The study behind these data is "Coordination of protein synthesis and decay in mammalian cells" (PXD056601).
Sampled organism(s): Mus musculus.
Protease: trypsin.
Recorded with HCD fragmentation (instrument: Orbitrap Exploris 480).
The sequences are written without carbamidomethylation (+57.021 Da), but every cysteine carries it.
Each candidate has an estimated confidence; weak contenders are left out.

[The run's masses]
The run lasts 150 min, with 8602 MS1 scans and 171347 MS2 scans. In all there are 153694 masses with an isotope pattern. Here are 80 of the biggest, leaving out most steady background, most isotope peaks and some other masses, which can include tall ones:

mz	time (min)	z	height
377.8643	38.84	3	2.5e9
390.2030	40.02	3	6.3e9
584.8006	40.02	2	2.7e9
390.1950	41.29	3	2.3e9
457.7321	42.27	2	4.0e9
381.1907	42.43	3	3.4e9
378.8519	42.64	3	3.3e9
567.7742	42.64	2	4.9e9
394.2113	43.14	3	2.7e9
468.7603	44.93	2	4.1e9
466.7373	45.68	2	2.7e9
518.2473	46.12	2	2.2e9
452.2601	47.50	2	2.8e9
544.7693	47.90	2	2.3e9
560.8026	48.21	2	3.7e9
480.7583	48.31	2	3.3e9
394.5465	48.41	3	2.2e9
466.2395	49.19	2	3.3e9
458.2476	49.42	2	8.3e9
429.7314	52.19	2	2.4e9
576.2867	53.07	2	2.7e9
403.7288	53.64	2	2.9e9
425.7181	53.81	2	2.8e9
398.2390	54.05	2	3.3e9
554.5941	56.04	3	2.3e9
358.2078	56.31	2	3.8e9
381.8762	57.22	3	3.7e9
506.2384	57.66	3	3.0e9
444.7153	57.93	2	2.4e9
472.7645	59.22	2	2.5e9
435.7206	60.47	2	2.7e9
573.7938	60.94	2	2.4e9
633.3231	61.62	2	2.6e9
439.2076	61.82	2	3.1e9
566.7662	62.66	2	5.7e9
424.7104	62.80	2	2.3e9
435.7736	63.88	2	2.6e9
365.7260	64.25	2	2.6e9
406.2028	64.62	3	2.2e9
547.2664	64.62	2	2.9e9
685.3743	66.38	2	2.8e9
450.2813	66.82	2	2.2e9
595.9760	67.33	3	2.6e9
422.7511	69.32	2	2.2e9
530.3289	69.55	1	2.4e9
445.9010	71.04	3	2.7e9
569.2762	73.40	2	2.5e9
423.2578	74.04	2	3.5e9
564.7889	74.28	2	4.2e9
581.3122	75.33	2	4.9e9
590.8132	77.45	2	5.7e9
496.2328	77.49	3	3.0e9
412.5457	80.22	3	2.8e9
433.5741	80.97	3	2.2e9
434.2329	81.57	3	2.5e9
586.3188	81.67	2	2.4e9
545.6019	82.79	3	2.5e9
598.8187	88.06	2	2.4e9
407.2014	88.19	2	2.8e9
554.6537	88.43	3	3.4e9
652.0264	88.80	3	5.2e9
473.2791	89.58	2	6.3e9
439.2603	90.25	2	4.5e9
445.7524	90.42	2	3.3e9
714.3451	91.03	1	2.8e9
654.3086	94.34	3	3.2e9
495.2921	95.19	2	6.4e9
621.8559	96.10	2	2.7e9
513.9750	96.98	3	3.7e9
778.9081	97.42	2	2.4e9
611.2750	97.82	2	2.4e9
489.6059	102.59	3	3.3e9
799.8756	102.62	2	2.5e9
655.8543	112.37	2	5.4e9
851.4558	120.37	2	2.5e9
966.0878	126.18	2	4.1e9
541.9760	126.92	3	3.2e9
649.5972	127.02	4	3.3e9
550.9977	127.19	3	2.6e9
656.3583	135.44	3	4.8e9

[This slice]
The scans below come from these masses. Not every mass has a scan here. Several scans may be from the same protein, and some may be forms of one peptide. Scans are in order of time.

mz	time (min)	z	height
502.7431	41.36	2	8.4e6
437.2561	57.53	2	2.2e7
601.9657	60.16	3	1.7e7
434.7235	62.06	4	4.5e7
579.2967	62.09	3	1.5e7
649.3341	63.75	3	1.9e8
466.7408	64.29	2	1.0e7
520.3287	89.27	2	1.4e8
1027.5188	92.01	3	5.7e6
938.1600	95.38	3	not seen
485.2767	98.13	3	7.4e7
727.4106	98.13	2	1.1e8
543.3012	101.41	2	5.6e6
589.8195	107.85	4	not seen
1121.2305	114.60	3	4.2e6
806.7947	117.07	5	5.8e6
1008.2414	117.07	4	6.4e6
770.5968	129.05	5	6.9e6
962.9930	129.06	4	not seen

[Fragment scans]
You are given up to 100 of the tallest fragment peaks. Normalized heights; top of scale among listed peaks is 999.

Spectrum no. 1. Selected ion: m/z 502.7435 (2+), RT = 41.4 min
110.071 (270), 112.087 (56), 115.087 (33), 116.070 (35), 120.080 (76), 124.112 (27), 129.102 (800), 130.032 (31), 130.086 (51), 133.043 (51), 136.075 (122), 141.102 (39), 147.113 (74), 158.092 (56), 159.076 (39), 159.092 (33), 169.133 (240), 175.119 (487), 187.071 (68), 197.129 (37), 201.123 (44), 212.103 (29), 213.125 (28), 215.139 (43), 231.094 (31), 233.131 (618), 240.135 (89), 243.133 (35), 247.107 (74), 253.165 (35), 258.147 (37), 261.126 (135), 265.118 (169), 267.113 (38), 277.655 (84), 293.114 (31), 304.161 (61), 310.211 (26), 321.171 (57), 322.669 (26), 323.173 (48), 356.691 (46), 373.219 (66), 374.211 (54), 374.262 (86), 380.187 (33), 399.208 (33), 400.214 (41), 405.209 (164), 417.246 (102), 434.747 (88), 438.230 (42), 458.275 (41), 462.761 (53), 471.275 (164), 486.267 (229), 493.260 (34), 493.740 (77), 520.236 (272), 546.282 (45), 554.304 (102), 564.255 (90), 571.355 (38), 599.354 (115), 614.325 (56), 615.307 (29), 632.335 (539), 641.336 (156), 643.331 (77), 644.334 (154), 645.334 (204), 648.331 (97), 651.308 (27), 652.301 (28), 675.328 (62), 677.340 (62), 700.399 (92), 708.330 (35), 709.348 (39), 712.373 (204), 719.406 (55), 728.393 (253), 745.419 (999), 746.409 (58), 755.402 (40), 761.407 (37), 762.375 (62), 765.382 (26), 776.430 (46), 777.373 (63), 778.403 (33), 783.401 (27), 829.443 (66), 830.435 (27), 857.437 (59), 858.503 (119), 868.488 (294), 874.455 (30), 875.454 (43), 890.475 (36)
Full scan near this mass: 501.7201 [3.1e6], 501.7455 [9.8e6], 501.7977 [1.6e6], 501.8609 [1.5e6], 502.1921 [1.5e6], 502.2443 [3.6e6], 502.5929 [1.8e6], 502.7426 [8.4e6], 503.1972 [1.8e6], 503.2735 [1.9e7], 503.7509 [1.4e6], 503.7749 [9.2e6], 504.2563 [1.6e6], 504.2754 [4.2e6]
Ion assignments: 175.119: y1+ +R, 304.161: y2+ +E, 417.246: y3+ +L, 554.304: y4+ +H, 277.655: y4++, 641.336: y5+ +S, 321.171: y5++, 712.373: y6+ +A, 356.691: y6++, 293.114: b2+ +EY, 158.092: y1-NH3+, 400.214: y3-NH3+, 857.437: y7-H2O+, 265.118: a2+, 493.740: precursor-H2O++, 110.071: imm. H, 112.087: imm. R-NH3, 136.075: imm. Y
Likeliest peptide: EYASHLER [99%]

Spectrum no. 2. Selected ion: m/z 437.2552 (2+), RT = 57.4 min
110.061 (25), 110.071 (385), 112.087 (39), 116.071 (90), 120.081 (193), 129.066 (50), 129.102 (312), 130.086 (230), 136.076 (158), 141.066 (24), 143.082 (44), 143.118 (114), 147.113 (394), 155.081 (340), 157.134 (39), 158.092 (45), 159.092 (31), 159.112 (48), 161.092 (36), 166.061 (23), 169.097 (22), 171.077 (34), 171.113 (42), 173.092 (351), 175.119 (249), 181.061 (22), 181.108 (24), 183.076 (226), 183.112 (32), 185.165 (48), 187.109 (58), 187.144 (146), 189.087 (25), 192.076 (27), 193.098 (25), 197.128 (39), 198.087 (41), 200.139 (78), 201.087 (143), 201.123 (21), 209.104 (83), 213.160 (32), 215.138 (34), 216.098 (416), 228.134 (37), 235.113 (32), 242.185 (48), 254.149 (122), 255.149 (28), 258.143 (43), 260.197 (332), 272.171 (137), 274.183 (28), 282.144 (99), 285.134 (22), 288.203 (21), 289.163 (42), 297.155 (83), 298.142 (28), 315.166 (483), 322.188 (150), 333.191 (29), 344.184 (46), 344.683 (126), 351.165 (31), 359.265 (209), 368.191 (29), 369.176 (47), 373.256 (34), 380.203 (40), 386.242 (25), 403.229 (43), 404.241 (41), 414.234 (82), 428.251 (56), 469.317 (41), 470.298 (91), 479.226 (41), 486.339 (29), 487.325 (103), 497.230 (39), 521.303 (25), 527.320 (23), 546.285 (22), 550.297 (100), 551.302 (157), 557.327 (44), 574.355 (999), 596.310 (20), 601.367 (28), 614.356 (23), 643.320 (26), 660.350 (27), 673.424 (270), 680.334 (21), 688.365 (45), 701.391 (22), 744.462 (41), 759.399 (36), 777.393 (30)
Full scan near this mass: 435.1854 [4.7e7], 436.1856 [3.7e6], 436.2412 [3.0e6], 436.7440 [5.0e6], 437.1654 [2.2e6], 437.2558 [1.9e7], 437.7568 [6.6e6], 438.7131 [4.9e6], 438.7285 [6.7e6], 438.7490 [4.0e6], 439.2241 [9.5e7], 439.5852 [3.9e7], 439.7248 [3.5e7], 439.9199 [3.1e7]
Ion assignments: 147.113: y1+ +K, 260.197: y2+ +L, 359.265: y3+ +V, 487.325: y4+ +Q, 574.355: y5+ +S, 673.424: y6+ +V, 744.462: y7+ +A, 201.087: b2+ +EA, 129.102: y1-H2O+, 130.086: y1-NH3+, 242.185: y2-H2O+, 470.298: y4-NH3+, 557.327: y5-NH3+, 183.076: b2-H2O+, 282.144: b3-H2O+, 369.176: b4-H2O+, 497.230: b5-H2O+, 596.310: b6-H2O+, 173.092: a2+, 428.251: precursor-H2O++, 258.143: int AVS, 297.155: int VSQ-H2O, 315.166: int VSQ, 414.234: int VSQV
Likeliest peptide: EAVSQVLK [99%]

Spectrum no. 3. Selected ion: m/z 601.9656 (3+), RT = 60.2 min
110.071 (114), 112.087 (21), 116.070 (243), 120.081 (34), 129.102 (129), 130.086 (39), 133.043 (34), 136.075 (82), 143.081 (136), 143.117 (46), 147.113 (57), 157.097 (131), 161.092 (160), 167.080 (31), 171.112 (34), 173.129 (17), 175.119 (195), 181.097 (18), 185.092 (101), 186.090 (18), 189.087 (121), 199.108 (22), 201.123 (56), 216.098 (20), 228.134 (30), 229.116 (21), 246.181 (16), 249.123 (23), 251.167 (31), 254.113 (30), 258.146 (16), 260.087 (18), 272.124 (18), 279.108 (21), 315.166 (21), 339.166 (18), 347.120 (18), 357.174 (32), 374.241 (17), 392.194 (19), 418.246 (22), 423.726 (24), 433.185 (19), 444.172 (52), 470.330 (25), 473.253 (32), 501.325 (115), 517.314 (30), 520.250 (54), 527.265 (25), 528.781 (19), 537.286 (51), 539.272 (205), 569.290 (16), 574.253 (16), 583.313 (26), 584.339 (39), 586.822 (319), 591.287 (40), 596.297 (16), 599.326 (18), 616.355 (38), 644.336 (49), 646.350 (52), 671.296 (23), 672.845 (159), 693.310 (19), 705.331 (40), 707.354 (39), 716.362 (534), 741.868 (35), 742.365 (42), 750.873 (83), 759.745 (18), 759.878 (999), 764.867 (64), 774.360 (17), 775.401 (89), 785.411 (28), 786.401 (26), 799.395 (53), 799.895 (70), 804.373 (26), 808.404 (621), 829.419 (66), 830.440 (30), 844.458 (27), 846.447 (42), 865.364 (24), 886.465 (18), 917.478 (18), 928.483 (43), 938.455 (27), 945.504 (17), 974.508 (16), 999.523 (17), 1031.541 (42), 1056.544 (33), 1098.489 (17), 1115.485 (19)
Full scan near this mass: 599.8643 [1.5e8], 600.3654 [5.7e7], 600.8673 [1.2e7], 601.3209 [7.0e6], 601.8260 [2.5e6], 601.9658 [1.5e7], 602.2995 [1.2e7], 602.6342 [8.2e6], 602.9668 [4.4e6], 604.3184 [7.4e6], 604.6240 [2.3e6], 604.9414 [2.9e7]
Ion assignments: 175.119: y1+ +R, 501.325: y4+ +AVR, 251.167: y4++, 616.355: y5+ +D, 846.447: y7+ +TE, 423.726: y7++, 945.504: y8+ +V, 473.253: y8++, 537.286: y9++ +Q, 586.822: y10++ +V, 644.336: y11++ +D, 672.845: y12++ +G, 716.362: y13++ +S, 759.878: y14++ +S, 808.404: y15++ +P, 539.272: y15+++, 189.087: b2+ +ST, 599.326: y5-NH3+, 829.419: y7-NH3+, 928.483: y8-NH3+, 1056.544: y9-NH3+, 528.781: y9-NH3++, 707.354: y13-H2O++, 750.873: y14-H2O++, 799.395: y15-H2O++, 799.895: y15-NH3++, 161.092: a2+, 258.146: a3+, 157.097: int PS-CO, 167.080: int PS-H2O, 173.129: int VT-CO, 181.097: int TP-H2O, 185.092: int PS, 199.108: int TP, 201.123: int VT, 254.113: int PSS-H2O, 260.087: int SGD, 272.124: int PSS, 347.120: int SSGD, 444.172: int PSSGD, 112.087: imm. R-NH3
Likeliest peptide: STPSSGDVQVTEDAVRR [99%]
Probable co-eluting peptide: VAGGSGSESPLLK (2+, m/z 601.32): 147.113: y1+, 171.112: b2+, 228.134: b3+, 470.330: y4+, 974.508: y10+, 1031.541: y11+

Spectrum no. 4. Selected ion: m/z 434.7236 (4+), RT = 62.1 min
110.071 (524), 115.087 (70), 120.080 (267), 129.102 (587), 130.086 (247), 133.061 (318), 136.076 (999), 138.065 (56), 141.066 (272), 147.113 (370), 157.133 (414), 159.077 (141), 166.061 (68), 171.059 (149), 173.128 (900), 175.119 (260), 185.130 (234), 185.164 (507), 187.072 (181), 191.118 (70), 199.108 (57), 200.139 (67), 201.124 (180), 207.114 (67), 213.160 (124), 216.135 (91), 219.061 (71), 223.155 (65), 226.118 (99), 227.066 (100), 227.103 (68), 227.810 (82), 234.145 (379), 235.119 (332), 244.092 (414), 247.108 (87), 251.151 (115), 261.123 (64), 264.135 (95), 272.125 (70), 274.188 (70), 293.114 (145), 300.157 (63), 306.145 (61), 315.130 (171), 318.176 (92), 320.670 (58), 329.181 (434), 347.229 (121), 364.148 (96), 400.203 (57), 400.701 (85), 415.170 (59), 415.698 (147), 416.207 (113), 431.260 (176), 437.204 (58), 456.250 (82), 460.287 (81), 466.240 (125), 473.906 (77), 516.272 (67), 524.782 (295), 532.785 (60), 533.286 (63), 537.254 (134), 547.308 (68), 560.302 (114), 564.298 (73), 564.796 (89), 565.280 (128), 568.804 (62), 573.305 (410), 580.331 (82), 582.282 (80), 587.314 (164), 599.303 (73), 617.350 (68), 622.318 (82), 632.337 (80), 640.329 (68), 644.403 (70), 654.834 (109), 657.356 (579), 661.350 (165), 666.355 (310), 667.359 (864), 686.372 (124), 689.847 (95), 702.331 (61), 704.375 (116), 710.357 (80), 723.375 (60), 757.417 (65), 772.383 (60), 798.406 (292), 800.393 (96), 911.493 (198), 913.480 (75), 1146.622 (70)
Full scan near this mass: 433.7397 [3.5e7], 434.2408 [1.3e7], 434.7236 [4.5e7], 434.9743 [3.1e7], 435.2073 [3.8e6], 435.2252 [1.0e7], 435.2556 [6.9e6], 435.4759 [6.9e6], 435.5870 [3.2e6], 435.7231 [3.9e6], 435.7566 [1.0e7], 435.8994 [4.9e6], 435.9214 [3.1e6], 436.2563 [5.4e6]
Ion assignments: 147.113: y1+ +K, 234.145: y2+ +S, 347.229: y3+ +L, 547.308: y5+ +AE, 661.350: y6+ +N, 798.406: y7+ +H, 911.493: y8+ +L, 456.250: y8++, 524.782: y9++ +H, 573.305: y10++ +P, 654.834: y11++ +Y, 185.130: b2+ +LA, 300.157: b3+ +D, 129.102: y1-H2O+, 130.086: y1-NH3+, 216.135: y2-H2O+, 516.272: y9-NH3++, 564.298: y10-H2O++, 564.796: y10-NH3++, 710.357: y12-NH3++, 157.133: a2+, 315.130: int ADQ, 599.303: int PHLHN, 110.071: imm. H, 136.076: imm. Y
Likeliest peptide: LADQYPHLHNAELSK [99%]

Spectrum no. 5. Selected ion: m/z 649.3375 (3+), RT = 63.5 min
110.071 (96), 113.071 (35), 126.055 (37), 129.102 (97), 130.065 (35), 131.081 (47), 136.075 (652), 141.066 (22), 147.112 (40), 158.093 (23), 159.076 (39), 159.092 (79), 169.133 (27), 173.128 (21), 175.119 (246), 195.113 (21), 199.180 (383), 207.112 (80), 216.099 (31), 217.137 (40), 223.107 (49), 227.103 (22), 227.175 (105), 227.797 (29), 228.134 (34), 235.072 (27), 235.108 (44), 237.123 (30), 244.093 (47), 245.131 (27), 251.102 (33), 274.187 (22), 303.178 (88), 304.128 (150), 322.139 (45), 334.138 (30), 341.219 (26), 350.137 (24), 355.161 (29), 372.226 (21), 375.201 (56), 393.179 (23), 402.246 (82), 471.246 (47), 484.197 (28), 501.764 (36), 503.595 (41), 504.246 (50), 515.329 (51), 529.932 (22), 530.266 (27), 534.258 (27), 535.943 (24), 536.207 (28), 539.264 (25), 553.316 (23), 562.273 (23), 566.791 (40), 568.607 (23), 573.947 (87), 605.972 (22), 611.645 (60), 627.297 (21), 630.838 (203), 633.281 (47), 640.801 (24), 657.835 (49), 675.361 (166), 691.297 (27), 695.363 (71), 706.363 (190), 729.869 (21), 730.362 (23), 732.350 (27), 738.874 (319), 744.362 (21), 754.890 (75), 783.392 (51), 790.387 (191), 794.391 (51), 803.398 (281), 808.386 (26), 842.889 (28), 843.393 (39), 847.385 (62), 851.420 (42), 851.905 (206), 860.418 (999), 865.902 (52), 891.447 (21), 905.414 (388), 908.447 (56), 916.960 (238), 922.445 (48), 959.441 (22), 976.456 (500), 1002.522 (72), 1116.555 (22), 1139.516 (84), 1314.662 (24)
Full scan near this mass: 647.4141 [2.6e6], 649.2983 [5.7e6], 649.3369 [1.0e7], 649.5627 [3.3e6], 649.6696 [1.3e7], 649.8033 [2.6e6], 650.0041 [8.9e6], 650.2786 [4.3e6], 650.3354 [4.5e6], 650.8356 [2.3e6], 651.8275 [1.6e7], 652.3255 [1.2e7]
Ion assignments: 175.119: y1+ +R, 375.201: y3+ +AE, 504.246: y4+ +E, 633.281: y5+ +E, 732.350: y6+ +V, 566.791: y9++ +RPF, 630.838: y10++ +K, 695.363: y11++ +E, 738.874: y12++ +S, 803.398: y13++ +E, 860.418: y14++ +N, 573.947: y14+++, 916.960: y15++ +L, 611.645: y15+++, 227.175: b2+ +LL, 341.219: b3+ +N, 158.093: y1-NH3+, 959.441: y8-NH3+, 729.869: y12-H2O++, 730.362: y12-NH3++, 794.391: y13-H2O++, 851.420: y14-H2O++, 851.905: y14-NH3++, 908.447: y15-NH3++, 199.180: a2+, 216.099: int NE-CO, 228.134: int LN, 244.093: int NE
Likeliest peptide: LLNESEKRPFVEEAER [99%]
Probable co-eluting peptide: GTYADDCLVQR (2+, m/z 649.30): 159.076: b2+, 303.178: y2+, 322.139: b3+, 393.179: b4+, 402.246: y3+, 515.329: y4+, 675.361: y5+, 790.387: y6+, 905.414: y7+, 976.456: y8+, 1139.516: y9+

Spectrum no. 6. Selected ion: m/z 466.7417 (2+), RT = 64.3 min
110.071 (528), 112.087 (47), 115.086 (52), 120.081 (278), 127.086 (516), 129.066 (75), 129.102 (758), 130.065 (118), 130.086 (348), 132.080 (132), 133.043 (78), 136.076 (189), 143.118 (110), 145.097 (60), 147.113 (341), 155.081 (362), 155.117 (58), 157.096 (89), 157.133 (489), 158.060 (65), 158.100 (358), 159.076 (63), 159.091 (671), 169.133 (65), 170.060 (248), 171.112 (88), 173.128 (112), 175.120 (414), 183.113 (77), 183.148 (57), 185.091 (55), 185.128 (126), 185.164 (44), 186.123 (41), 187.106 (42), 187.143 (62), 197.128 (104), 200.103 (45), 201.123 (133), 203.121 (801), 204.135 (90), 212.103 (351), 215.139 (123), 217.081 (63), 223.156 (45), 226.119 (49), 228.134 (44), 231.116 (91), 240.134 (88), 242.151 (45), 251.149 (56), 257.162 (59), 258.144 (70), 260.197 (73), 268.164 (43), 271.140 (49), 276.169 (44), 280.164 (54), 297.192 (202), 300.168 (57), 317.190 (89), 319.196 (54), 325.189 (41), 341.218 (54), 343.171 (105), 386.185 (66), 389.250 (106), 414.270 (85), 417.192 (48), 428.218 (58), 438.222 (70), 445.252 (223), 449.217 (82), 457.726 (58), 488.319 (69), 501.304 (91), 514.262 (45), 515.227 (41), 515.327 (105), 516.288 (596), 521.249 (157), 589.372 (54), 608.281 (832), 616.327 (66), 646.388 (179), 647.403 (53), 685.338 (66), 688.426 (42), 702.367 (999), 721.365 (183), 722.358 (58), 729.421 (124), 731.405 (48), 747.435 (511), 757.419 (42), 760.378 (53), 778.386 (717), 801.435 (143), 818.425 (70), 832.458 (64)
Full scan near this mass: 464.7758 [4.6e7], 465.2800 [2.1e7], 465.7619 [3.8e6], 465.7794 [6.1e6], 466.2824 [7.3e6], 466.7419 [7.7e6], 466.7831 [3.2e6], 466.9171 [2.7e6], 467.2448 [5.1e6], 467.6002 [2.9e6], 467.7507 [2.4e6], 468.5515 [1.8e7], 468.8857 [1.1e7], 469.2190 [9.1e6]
Ion assignments: 175.120: y1+ +R, 317.190: y3+ +AA, 445.252: y4+ +Q, 516.288: y5+ +A, 702.367: y6+ +W, 801.435: y7+ +V, 231.116: b2+ +MV, 417.192: b3+ +W, 300.168: y3-NH3+, 685.338: y6-NH3+, 343.171: y6-NH3++, 203.121: a2+, 271.140: int AQA, 386.185: int WAQ, 112.087: imm. R-NH3, 159.091: imm. W
Likeliest peptide: MVWAQAAR [99%]

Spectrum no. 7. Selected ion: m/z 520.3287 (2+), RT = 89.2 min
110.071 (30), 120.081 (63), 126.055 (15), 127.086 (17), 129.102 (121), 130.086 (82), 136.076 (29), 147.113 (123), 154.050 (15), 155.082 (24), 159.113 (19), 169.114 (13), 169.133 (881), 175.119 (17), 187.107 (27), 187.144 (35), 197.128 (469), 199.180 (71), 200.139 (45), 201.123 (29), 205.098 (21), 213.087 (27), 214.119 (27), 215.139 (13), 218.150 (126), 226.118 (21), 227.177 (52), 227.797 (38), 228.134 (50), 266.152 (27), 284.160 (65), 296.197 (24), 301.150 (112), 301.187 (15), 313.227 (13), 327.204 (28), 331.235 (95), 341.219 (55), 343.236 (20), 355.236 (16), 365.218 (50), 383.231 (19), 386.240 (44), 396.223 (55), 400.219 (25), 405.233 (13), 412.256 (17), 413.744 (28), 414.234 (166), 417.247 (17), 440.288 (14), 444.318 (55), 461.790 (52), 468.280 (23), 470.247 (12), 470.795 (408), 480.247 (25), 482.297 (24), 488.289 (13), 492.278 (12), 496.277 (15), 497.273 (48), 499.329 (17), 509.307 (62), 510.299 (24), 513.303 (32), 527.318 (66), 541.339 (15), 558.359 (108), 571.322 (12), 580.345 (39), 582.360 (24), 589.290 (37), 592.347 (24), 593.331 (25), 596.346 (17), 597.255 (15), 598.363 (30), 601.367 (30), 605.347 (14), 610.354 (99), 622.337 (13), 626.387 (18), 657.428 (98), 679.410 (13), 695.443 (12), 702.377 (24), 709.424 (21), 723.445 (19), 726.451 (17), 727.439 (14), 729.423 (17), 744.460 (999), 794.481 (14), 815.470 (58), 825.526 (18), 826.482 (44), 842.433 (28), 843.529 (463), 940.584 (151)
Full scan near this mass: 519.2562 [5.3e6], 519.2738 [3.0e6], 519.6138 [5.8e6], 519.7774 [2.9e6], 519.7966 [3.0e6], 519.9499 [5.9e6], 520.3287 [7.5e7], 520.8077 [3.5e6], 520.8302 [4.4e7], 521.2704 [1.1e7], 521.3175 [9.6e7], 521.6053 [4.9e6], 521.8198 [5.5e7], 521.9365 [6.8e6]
Ion assignments: 147.113: y1+ +K, 218.150: y2+ +A, 331.235: y3+ +L, 444.318: y4+ +L, 558.359: y5+ +N, 657.428: y6+ +V, 744.460: y7+ +S, 843.529: y8+ +V, 940.584: y9+ +P, 470.795: y9++, 197.128: b2+ +VP, 296.197: b3+ +V, 383.231: b4+ +S, 482.297: b5+ +V, 596.346: b6+ +N, 709.424: b7+ +L, 129.102: y1-H2O+, 130.086: y1-NH3+, 200.139: y2-H2O+, 201.123: y2-NH3+, 541.339: y5-NH3+, 726.451: y7-H2O+, 727.439: y7-NH3+, 825.526: y8-H2O+, 461.790: y9-H2O++, 365.218: b4-H2O+, 169.133: a2+, 355.236: a4+, 159.113: int VS-CO, 187.107: int VS, 199.180: int LL-CO, 214.119: int VN, 227.177: int LL, 228.134: int NL, 266.152: int PVS-H2O, 284.160: int PVS, 301.150: int SVN, 327.204: int VNL, 341.219: int NLL, 400.219: int VSVN, 412.256: int NLLA, 414.234: int SVNL, 440.288: int VNLL, 497.273: int PVSVN, 610.354: int PVSVNL
Likeliest peptide: VPVSVNLLAK [99%]

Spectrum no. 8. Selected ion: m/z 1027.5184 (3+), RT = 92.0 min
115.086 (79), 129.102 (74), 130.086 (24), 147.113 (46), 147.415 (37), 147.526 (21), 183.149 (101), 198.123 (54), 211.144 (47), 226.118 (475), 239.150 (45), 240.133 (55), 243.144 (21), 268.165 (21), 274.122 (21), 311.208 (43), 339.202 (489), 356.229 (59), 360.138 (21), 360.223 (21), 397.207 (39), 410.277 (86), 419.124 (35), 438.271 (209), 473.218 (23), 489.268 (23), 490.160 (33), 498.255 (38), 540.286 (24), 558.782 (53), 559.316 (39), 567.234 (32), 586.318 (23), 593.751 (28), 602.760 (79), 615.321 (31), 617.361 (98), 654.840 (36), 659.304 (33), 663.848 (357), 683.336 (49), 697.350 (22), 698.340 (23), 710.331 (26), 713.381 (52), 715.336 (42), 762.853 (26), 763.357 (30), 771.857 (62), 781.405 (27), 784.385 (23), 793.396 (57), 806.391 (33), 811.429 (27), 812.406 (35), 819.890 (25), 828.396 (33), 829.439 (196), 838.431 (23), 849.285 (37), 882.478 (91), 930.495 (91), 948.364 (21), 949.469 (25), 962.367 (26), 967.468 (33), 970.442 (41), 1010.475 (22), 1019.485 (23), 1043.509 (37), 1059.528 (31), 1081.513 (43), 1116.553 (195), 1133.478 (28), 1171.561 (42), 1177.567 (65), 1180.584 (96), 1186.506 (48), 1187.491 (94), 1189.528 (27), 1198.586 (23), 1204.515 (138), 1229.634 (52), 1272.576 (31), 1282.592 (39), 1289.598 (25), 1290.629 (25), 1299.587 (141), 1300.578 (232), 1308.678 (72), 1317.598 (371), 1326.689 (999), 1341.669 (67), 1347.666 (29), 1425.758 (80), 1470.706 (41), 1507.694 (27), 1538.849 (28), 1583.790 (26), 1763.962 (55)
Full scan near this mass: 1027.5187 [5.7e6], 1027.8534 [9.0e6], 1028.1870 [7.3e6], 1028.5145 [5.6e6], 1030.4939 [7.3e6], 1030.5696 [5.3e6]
Ion assignments: 147.113: y1+ +K, 360.223: y3+ +NV, 489.268: y4+ +E, 617.361: y5+ +K, 829.439: y7+ +PD, 930.495: y8+ +T, 1059.528: y9+ +E, 1116.553: y10+ +G, 558.782: y10++, 1229.634: y11+ +I, 615.321: y11++, 1326.689: y12+ +P, 663.848: y12++, 1425.758: y13+ +V, 713.381: y13++, 1538.849: y14+ +L, 1763.962: y16+ +PQ, 882.478: y16++, 356.229: b3+ +QKV, 586.318: b5+ +TE, 1133.478: b9+, 1204.515: b10+ +A, 602.760: b10++, 1317.598: b11+ +I, 659.304: b11++, 771.857: b13++ +PQ, 828.396: b14++ +L, 129.102: y1-H2O+, 130.086: y1-NH3+, 811.429: y7-H2O+, 812.406: y7-NH3+, 1308.678: y12-H2O+, 654.840: y12-H2O++, 239.150: b2-H2O+, 240.133: b2-NH3+, 339.202: b3-NH3+, 697.350: b6-H2O+, 698.340: b6-NH3+, 1186.506: b10-H2O+, 1187.491: b10-NH3+, 593.751: b10-H2O++, 1299.587: b11-H2O+, 1300.578: b11-NH3+, 762.853: b13-H2O++, 819.890: b14-NH3++, 1289.598: a11+, 183.149: int IP-CO, 198.123: int PQ-CO, 211.144: int IP, 226.118: int PQ, 268.165: int PIG, 360.138: int TEE, 397.207: int PIGE, 419.124: int EEC, 438.271: int PQLV, 490.160: int CEEA, 498.255: int PIGET, 683.336: int PDKENV, 763.357: b13-H2O++ 13C
Likeliest peptide: QKVTEECEEAIPQLVPIGETPDKENVK [99%]

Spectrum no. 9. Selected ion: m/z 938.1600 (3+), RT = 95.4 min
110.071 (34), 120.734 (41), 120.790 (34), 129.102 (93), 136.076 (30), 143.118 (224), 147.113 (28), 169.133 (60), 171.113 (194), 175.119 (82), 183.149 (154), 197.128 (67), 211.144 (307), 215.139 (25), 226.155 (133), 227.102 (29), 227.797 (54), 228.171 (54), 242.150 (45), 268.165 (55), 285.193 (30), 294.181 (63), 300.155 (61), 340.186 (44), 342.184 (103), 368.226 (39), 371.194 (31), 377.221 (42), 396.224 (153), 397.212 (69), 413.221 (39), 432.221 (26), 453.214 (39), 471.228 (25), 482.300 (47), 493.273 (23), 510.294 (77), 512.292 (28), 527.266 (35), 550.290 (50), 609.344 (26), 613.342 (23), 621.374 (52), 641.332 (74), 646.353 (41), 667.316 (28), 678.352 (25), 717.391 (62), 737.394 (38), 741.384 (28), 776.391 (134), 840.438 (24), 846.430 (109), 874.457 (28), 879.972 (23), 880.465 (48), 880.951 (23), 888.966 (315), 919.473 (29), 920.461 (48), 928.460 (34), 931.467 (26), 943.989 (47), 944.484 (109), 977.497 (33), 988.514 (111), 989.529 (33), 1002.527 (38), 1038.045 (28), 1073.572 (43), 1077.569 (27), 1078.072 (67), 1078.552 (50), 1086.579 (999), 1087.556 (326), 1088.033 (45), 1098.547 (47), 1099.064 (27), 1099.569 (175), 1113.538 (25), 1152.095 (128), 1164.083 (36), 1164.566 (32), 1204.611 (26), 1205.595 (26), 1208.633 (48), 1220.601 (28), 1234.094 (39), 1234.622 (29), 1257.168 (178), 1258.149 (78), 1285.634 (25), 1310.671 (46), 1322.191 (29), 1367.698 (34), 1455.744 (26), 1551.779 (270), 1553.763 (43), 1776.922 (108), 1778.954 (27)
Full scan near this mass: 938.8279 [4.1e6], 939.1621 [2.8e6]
Ion assignments: 175.119: y1+ +R, 432.221: y3+ +QE, 646.353: y5+ +TL, 717.391: y6+ +A, 846.430: y7+ +E, 1002.527: y9+ +GV, 1099.569: y10+ +P, 550.290: y10++, 1310.671: y12+ +PN, 1367.698: y13+ +G, 1551.779: y15+ +PS, 776.391: y15++, 840.438: y16++ +K, 1776.922: y17+ +P, 888.966: y17++, 988.514: y19++ +AQ, 1038.045: y20++ +V, 1086.579: y21++ +P, 1152.095: y22++ +M, 1208.633: y23++ +L, 1257.168: y24++ +P, 171.113: b2+ +AV, 300.155: b3+ +E, 397.212: b4+ +P, 510.294: b5+ +L, 641.332: b6+ +M, 943.989: y18-H2O++, 944.484: y18-NH3++, 1077.569: y21-H2O++, 1078.072: y21-NH3++, 143.118: a2+, 482.300: a5+, 613.342: a6+, 169.133: int PV-CO, 183.149: int PL-CO, 197.128: int PV, 211.144: int PL, 215.139: int TL, 226.155: int PK, 227.102: int EP, 242.150: int LQ, 268.165: int PVA, 340.186: int EPL, 342.184: int PLM, 371.194: int LQE, 396.224: int PVAQ, 471.228: int EPLM, 493.273: int PVAQP, 609.344: int PLMPVA, 621.374: int PVAQPK
Likeliest peptide: AVEPLMPVAQPKPSGPNPGVEATLQER [99%]

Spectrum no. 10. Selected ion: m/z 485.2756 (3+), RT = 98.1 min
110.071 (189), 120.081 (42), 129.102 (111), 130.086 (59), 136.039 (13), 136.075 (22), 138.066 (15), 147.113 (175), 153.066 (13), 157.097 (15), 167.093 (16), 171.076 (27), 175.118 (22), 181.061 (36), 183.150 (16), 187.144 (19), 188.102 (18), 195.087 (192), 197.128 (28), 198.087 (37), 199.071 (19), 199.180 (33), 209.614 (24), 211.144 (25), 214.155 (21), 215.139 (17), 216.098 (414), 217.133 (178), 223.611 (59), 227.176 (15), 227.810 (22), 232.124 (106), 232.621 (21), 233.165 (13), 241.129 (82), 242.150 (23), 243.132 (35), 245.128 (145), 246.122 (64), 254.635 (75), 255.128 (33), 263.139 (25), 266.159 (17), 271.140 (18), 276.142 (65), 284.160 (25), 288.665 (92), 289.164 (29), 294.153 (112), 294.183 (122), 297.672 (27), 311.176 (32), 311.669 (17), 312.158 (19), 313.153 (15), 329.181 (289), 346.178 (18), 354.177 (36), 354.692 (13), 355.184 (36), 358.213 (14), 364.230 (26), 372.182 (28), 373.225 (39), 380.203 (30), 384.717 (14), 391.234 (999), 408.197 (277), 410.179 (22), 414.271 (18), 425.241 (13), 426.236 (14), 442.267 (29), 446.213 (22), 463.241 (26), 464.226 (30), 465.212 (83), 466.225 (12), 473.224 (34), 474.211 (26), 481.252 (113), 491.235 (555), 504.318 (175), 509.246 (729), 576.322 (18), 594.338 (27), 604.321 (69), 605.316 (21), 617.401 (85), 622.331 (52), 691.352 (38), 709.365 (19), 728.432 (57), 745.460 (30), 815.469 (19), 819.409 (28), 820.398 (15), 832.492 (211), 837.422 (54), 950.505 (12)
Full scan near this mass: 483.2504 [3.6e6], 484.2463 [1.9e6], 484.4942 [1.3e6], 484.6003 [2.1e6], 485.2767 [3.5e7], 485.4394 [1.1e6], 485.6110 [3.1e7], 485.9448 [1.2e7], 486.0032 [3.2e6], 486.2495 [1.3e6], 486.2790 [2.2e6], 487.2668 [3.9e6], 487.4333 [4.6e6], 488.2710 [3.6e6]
Ion assignments: 147.113: y1+ +K, 294.183: y2+ +F, 391.234: y3+ +P, 504.318: y4+ +I, 617.401: y5+ +I, 745.460: y6+ +Q, 832.492: y7+ +S, 195.087: b2+ +HG, 294.153: b3+ +V, 408.197: b4+ +N, 509.246: b5+ +T, 255.128: b5++, 622.331: b6+ +I, 311.669: b6++, 709.365: b7+ +S, 355.184: b7++, 837.422: b8+ +Q, 950.505: b9+ +I, 129.102: y1-H2O+, 130.086: y1-NH3+, 373.225: y3-H2O+, 728.432: y6-NH3+, 815.469: y7-NH3+, 276.142: b3-H2O+, 491.235: b5-H2O+, 246.122: b5-H2O++, 604.321: b6-H2O+, 691.352: b7-H2O+, 346.178: b7-H2O++, 819.409: b8-H2O+, 820.398: b8-NH3+, 167.093: a2+, 266.159: a3+, 380.203: a4+, 481.252: a5+, 594.338: a6+, 157.097: int GV, 183.150: int IP-CO, 187.144: int TI-CO, 188.102: int NT-CO, 197.128: int TI-H2O, 198.087: int NT-H2O, 199.180: int II-CO, 211.144: int IP, 214.155: int QI-CO, 215.139: int TI, 216.098: int NT, 217.133: int PF-CO, 227.176: int II, 242.150: int QI, 245.128: int PF, 271.140: int GVN, 329.181: int NTI, 358.213: int IPF, 442.267: int ISQI, 110.071: imm. H, 120.081: imm. F
Likeliest peptide: HGVNTISQIIPFK [99%]

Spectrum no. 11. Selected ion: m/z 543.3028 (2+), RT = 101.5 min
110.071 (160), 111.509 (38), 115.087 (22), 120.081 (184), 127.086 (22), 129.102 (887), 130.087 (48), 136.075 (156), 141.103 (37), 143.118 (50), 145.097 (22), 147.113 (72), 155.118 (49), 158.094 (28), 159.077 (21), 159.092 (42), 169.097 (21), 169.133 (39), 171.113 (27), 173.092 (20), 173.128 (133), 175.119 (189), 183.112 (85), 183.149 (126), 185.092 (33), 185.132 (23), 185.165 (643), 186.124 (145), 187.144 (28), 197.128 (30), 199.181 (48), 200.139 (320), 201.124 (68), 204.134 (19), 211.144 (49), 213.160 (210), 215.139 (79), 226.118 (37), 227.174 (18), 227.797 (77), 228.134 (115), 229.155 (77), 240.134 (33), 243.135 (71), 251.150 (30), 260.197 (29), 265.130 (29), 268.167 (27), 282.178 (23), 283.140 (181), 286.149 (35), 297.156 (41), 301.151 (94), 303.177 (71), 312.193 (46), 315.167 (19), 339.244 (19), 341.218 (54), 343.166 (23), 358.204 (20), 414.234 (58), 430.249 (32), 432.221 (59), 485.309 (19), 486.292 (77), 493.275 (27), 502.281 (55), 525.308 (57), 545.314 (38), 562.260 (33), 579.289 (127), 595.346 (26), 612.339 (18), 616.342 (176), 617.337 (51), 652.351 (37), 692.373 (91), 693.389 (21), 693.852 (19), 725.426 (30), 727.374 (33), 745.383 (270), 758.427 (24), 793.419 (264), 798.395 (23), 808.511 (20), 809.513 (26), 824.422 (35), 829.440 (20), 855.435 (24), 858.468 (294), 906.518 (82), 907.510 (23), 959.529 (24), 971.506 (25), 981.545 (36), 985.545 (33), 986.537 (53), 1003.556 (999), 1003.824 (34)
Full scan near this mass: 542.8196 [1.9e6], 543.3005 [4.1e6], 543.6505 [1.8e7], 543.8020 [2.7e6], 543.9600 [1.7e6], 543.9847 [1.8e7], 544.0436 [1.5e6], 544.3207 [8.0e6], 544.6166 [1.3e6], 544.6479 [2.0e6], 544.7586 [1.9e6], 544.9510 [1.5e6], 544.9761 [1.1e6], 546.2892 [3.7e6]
Ion assignments: 175.119: y1+ +R, 303.177: y2+ +Q, 432.221: y3+ +E, 616.342: y5+ +AL, 745.383: y6+ +E, 858.468: y7+ +L, 228.134: b2+ +NL, 341.218: b3+ +L, 158.094: y1-NH3+, 286.149: y2-NH3+, 727.374: y6-H2O+, 200.139: a2+
Likeliest peptide: NLLEALEQR [99%]

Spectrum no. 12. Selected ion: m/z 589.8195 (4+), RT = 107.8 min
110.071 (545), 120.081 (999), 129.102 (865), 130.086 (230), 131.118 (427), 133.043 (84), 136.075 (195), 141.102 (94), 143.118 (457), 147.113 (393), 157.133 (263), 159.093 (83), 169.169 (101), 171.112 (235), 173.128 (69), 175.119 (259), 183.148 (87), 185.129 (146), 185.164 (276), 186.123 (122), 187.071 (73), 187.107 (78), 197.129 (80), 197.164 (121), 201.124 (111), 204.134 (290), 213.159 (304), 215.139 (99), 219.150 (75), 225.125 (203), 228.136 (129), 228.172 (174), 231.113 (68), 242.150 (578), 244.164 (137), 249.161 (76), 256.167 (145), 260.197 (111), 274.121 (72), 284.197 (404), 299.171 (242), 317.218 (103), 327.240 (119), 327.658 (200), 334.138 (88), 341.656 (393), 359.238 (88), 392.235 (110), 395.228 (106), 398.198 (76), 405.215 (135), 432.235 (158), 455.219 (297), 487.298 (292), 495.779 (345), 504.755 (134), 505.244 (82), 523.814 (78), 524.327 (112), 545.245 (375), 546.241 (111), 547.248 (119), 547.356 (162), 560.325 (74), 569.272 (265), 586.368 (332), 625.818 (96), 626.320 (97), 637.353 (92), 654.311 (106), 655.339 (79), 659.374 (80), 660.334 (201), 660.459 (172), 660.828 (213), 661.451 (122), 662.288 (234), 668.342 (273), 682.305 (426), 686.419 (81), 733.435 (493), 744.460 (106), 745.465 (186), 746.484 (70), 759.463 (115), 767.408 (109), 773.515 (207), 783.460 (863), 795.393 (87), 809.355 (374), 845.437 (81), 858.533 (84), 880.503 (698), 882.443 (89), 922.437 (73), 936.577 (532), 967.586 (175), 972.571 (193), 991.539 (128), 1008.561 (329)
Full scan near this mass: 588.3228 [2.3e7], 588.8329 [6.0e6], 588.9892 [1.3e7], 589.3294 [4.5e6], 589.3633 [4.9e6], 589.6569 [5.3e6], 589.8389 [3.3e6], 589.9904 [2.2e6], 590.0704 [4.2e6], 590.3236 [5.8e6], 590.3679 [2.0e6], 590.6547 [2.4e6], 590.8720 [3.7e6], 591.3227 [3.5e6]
Ion assignments: 147.113: y1+ +K, 395.228: y3+ +FT, 668.342: y5+ +CL, 767.408: y6+ +V, 882.443: y7+ +D, 228.172: b2+ +VK, 327.240: b3+ +V, 858.533: b8+, 586.368: b11++ +ILS, 129.102: y1-H2O+, 130.086: y1-NH3+, 204.134: b4-NH3++, 110.071: imm. H, 120.081: imm. F, 133.043: imm. C(cam)
Likeliest peptide: VKVPLPHSILSESSDVCLFTK [90%]
Probable co-eluting peptide: MKLNTQEIFDDWAR (3+, m/z 589.62): 175.119: y1+, 432.235: y3+, 662.288: y5+, 809.355: y6+, 922.437: y7+

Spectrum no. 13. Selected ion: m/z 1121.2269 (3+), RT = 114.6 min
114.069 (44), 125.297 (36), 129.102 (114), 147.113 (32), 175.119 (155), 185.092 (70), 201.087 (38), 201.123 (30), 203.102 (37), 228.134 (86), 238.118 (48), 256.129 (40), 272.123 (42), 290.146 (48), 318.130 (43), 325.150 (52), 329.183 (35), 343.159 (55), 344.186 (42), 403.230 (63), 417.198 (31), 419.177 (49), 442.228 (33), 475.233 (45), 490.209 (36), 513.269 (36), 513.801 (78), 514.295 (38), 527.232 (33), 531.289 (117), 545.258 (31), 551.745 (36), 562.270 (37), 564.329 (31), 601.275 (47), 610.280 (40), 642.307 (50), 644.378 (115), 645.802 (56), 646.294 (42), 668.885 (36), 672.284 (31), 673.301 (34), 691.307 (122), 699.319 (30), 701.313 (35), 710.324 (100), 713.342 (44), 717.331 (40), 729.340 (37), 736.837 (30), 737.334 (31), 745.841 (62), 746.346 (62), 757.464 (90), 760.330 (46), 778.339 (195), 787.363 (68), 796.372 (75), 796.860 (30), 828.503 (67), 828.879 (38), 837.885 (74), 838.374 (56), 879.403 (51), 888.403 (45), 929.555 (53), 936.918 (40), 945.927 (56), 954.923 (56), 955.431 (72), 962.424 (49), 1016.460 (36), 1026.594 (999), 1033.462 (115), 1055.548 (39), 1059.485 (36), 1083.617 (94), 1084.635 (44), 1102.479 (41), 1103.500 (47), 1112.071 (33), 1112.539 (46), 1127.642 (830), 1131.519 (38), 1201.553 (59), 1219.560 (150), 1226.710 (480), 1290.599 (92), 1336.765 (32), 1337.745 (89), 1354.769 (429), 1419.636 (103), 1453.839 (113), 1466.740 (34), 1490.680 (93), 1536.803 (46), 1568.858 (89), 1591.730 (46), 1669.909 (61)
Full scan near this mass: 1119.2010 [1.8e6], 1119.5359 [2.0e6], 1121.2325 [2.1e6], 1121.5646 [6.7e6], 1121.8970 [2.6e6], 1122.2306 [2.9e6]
Ion assignments: 175.119: y1+ +R, 290.146: y2+ +D, 403.230: y3+ +L, 531.289: y4+ +Q, 644.378: y5+ +L, 757.464: y6+ +L, 828.503: y7+ +A, 1026.594: y9+ +PT, 513.801: y9++, 1127.642: y10+ +T, 564.329: y10++, 1226.710: y11+ +V, 1354.769: y12+ +Q, 1453.839: y13+ +V, 1568.858: y14+ +D, 1669.909: y15+ +T, 475.233: b5+, 238.118: b5++, 562.270: b6+ +S, 691.307: b7+ +E, 778.339: b8+ +S, 962.424: b10+ +PS, 1033.462: b11+ +A, 1219.560: b13+ +SV, 610.280: b13++, 1290.599: b14+ +A, 645.802: b14++, 1419.636: b15+ +E, 710.324: b15++, 1490.680: b16+ +A, 745.841: b16++, 1591.730: b17+ +T, 796.372: b17++, 954.923: b20++ +TTD, 1336.765: y12-H2O+, 1337.745: y12-NH3+, 668.885: y12-H2O++, 673.301: b7-H2O+, 760.330: b8-H2O+, 1102.479: b12-H2O+, 551.745: b12-H2O++, 1201.553: b13-H2O+, 601.275: b13-H2O++, 701.313: b15-H2O++, 736.837: b16-H2O++, 737.334: b16-NH3++, 787.363: b17-H2O++, 837.885: b18-H2O++, 838.374: b18-NH3++, 888.403: b19-H2O++, 945.927: b20-H2O++, 1059.485: b22-H2O++, 185.092: int SP, 201.087: int AE, 201.123: int VT, 203.102: int TT, 228.134: int VQ, 256.129: int PSA, 272.123: int SPS, 318.130: int TTD, 329.183: int QVT, 343.159: int DVQ, 417.198: int TTDV, 419.177: int TTTD, 442.228: int DVQV, 513.269: int PSASVA, 746.346: b16++ 13C, 955.431: b20++ 13C
Likeliest peptide: MKGSASESPSASVAEATTTDVQVTPTALLQLDR [99%]

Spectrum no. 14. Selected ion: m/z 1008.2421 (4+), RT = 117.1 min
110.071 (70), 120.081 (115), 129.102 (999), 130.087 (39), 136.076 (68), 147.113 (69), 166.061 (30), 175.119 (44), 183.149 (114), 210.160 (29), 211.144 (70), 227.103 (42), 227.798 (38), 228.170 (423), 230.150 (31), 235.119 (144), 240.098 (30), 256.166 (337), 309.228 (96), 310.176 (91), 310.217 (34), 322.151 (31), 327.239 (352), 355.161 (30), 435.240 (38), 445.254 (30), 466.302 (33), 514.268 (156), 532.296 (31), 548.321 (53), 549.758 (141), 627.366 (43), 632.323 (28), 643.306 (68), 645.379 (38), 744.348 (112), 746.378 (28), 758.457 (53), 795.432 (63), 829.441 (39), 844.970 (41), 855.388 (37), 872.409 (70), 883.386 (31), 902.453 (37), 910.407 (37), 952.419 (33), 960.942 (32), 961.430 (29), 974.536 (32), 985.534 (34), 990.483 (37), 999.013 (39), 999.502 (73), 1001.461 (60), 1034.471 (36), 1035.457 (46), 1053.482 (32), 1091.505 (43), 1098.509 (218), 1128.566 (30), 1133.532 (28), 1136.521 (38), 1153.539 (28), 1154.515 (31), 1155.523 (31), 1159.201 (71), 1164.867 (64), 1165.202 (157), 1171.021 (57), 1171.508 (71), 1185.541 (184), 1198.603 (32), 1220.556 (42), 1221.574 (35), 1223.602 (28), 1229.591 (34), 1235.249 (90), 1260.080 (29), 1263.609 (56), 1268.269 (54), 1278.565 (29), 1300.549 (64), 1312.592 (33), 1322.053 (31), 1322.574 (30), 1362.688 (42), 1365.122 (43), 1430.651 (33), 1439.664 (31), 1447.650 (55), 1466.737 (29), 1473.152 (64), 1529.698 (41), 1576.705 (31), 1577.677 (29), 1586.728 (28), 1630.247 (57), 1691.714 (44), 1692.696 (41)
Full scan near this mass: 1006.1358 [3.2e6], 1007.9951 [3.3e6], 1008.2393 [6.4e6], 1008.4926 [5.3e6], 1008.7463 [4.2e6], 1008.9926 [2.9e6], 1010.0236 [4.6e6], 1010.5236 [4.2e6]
Ion assignments: 147.113: y1+ +K, 310.176: y2+ +Y, 514.268: y4+ +GF, 643.306: y5+ +E, 744.348: y6+ +T, 872.409: y7+ +Q, 1001.461: y8+ +E, 1098.509: y9+ +P, 549.758: y9++, 1185.541: y10+ +S, 1300.549: y11+ +D, 1447.650: y12+ +F, 1576.705: y13+ +E, 1691.714: y14+ +D, 910.407: y15++ +K, 960.942: y16++ +T, 1034.471: y17++ +F, 1171.021: y19++ +CL, 1220.556: y20++ +V, 1365.122: y23++ +SSD, 1473.152: y25++ +SE, 1529.698: y26++ +L, 1164.867: y30+++, 228.170: b2+ +VK, 327.239: b3+ +V, 795.432: b15++, 844.970: b16++ +V, 129.102: y1-H2O+, 130.087: y1-NH3+, 855.388: y7-NH3+, 952.419: y16-NH3++, 1312.592: y22-H2O++, 210.160: b2-H2O+, 211.144: b2-NH3+, 309.228: b3-H2O+, 310.217: b3-NH3+, 227.103: int PE, 230.150: int TK, 235.119: int PH, 322.151: int PHS, 355.161: int PEQ, 435.240: int LPHS, 445.254: int PLPH, 548.321: int PHSIL, 110.071: imm. H, 120.081: imm. F, 136.076: imm. Y, 1165.202: y30+++ 13C
Likeliest peptide: VKVPLPHSILSESSDVCLFTKDEFDSPEQTEGFYK at M+1 [99%]

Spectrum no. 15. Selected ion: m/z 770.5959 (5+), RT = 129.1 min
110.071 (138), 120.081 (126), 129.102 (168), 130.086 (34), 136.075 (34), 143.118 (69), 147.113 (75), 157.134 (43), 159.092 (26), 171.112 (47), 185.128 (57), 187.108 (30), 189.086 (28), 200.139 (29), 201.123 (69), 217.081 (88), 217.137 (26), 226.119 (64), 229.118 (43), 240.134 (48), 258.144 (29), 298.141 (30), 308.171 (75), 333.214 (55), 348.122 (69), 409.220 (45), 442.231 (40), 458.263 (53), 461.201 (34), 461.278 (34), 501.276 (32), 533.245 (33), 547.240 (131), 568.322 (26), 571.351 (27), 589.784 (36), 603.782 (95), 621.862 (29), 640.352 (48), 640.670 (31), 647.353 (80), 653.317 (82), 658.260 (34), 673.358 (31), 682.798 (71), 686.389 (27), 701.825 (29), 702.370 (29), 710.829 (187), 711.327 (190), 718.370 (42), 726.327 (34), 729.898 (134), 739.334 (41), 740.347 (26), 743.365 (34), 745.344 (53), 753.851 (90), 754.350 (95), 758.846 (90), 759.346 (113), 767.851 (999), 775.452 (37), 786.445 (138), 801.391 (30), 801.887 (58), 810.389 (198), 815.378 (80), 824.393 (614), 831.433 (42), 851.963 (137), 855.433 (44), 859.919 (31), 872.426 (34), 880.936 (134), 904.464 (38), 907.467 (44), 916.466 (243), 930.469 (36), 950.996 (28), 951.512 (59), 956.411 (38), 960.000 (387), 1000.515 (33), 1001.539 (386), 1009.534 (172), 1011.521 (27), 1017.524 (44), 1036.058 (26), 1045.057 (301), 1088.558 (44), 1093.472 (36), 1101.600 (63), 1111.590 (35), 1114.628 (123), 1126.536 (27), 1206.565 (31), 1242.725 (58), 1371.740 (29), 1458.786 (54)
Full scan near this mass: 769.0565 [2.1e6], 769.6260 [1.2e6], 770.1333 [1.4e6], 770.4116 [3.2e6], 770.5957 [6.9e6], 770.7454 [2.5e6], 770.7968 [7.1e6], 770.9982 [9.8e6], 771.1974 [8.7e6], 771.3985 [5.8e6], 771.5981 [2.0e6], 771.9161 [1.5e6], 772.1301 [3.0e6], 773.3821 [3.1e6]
Ion assignments: 147.113: y1+ +K, 333.214: y3+ +SV, 461.278: y4+ +Q, 647.353: y5+ +W, 775.452: y6+ +K, 1001.539: y8+ +PE, 501.276: y8++, 1114.628: y9+ +L, 1242.725: y10+ +K, 621.862: y10++, 1371.740: y11+ +E, 686.389: y11++, 1458.786: y12+ +S, 729.898: y12++, 786.445: y13++ +L, 851.963: y14++ +M, 568.322: y14+++, 960.000: y16++ +SE, 1009.534: y17++ +V, 673.358: y17+++, 1045.057: y18++ +A, 1101.600: y19++ +L, 171.112: b2+ +IG, 308.171: b3+ +H, 409.220: b4+ +T, 726.327: b7+ +GME, 956.411: b9+ +TE, 1093.472: b10+ +H, 547.240: b10++, 1206.565: b11+ +I, 603.782: b11++, 653.317: b12++ +V, 710.829: b13++ +D, 767.851: b14++ +N, 824.393: b15++ +I, 880.936: b16++ +L, 916.466: b17++ +A, 129.102: y1-H2O+, 130.086: y1-NH3+, 950.996: y16-H2O++, 1036.058: y18-H2O++, 701.825: b13-H2O++, 758.846: b14-H2O++, 759.346: b14-NH3++, 815.378: b15-H2O++, 872.426: b16-NH3++, 1000.515: b19-H2O++, 143.118: a2+, 157.134: int LA-CO, 185.128: int LA, 187.108: int VS, 189.086: int SE-CO, 201.123: int LS, 217.081: int SE, 240.134: int EK-H2O, 258.144: int EK, 348.122: int SEM, 442.231: int IVDN, 458.263: int LSEK, 110.071: imm. H, 159.092: imm. W, 711.327: b13++ 13C
Likeliest peptide: IGHTGMETEHIVDNILAVSEMLSEKLPEKWQSVK [99%]

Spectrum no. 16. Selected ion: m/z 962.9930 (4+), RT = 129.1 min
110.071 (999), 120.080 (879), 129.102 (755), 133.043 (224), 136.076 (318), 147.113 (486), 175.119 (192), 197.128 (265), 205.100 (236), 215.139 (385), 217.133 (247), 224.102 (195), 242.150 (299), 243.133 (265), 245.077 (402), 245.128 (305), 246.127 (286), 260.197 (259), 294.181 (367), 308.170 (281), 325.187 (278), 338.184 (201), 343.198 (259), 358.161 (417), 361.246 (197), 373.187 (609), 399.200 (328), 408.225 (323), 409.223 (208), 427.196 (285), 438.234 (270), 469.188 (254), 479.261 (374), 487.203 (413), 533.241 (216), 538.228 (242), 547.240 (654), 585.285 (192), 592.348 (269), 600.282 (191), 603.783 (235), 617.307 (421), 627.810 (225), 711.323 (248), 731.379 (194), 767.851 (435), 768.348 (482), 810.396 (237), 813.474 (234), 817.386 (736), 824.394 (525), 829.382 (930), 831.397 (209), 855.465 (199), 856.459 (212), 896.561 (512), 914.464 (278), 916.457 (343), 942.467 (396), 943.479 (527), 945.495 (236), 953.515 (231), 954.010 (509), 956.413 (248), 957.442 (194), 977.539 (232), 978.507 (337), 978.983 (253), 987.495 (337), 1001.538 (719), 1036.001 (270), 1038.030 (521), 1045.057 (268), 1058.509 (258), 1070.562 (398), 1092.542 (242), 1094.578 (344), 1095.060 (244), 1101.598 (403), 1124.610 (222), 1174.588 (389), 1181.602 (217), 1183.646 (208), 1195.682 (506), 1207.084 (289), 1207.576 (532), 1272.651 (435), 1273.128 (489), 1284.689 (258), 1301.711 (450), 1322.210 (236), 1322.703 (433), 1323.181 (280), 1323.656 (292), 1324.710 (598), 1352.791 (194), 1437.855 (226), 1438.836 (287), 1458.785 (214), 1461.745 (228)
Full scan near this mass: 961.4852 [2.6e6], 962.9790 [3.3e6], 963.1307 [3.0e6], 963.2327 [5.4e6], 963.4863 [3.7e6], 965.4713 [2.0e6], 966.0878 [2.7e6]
Same neutral mass as scan 15, at another charge and at about the same time. The peaks in common include scan 15's b14++, b15++, b17++, y1+, y8+, y12+, y18++ and y19++.
Ion assignments: 147.113: y1+ +K, 1001.538: y8+, 1458.785: y12+, 1045.057: y18++, 1101.598: y19++ +L, 1272.651: y22++ +DNI, 1322.210: y23++ +V, 308.170: b3+ +IGH, 409.223: b4+ +T, 956.413: b9+, 547.240: b10++ +H, 603.783: b11++ +I, 767.851: b14++ +VDN, 824.394: b15++ +I, 916.457: b17++ +LA, 129.102: y1-H2O+, 538.228: b10-H2O++, 110.071: imm. H, 768.348: b14++ 13C, 1322.703: y23++ 13C
Likeliest peptide: IGHTGMETEHIVDNILAVSEMLSEKLPEKWQSVK [90%]
Probable co-eluting peptide: AGLTMNDIDAFEFHEAFSGQILANFK (3+, m/z 962.79): 242.150: b3+, 294.181: y2+, 343.198: b4+, 408.225: y3+, 479.261: y4+, 592.348: y5+, 977.539: y9+, 1124.610: y10+, 1461.745: y13+

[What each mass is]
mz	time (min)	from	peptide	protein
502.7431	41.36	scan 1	EYASHLER	Cc2d1a
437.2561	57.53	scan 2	EAVSQVLK	Sox9
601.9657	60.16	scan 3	STPSSGDVQVTEDAVRR	Gtf2f1
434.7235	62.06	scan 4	LADQYPHLHNAELSK	Sox9 (or a close relative)
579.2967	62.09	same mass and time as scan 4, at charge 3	LADQYPHLHNAELSK	Sox9 (or a close relative)
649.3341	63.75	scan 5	LLNESEKRPFVEEAER	Sox9
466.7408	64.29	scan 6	MVWAQAAR	Sox9 (or a close relative)
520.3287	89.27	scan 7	VPVSVNLLAK	Rsl1d1
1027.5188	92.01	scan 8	QKVTEECEEAIPQLVPIGETPDKENVK	Rsl1d1
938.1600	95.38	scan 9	AVEPLMPVAQPKPSGPNPGVEATLQER	Cc2d1a
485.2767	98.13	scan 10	HGVNTISQIIPFK	Rsl1d1
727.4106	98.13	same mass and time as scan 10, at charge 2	HGVNTISQIIPFK	Rsl1d1
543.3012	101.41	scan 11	NLLEALEQR	Cc2d1a
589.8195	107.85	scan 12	VKVPLPHSILSESSDVCLFTK	Rsl1d1
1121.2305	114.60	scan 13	MKGSASESPSASVAEATTTDVQVTPTALLQLDR	Rsl1d1
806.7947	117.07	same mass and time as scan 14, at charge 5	VKVPLPHSILSESSDVCLFTKDEFDSPEQTEGFYK at M+1	Rsl1d1
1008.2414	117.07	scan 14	VKVPLPHSILSESSDVCLFTKDEFDSPEQTEGFYK at M+1	Rsl1d1
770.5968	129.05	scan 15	IGHTGMETEHIVDNILAVSEMLSEKLPEKWQSVK	Rsl1d1
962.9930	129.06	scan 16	IGHTGMETEHIVDNILAVSEMLSEKLPEKWQSVK	Rsl1d1

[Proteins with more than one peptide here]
- Scans 1, 9 and 11: 3 peptides of Coiled-coil and C2 domain-containing protein 1A (Cc2d1a, Q8K1A6). These scans cover residues 116-142, 340-348 and 896-903 of its 943 residues.
- Scans 2, 4, 5 and 6: 4 peptides of Transcription factor SOX-9 (Sox9, Q04887). These scans cover residues 75-82, 113-120, 123-137 and 145-160 of its 507 residues. 2 of the peptides could also come from a close relative.
- Scans 7, 8, 10, 12, 13, 14, 15 and 16: 7 peptides of Ribosomal L1 domain-containing protein 1 (Rsl1d1, Q8BVY0). These scans cover residues 1-33, 80-114, 120-132, 178-187, 215-248 and 341-367 of its 452 residues.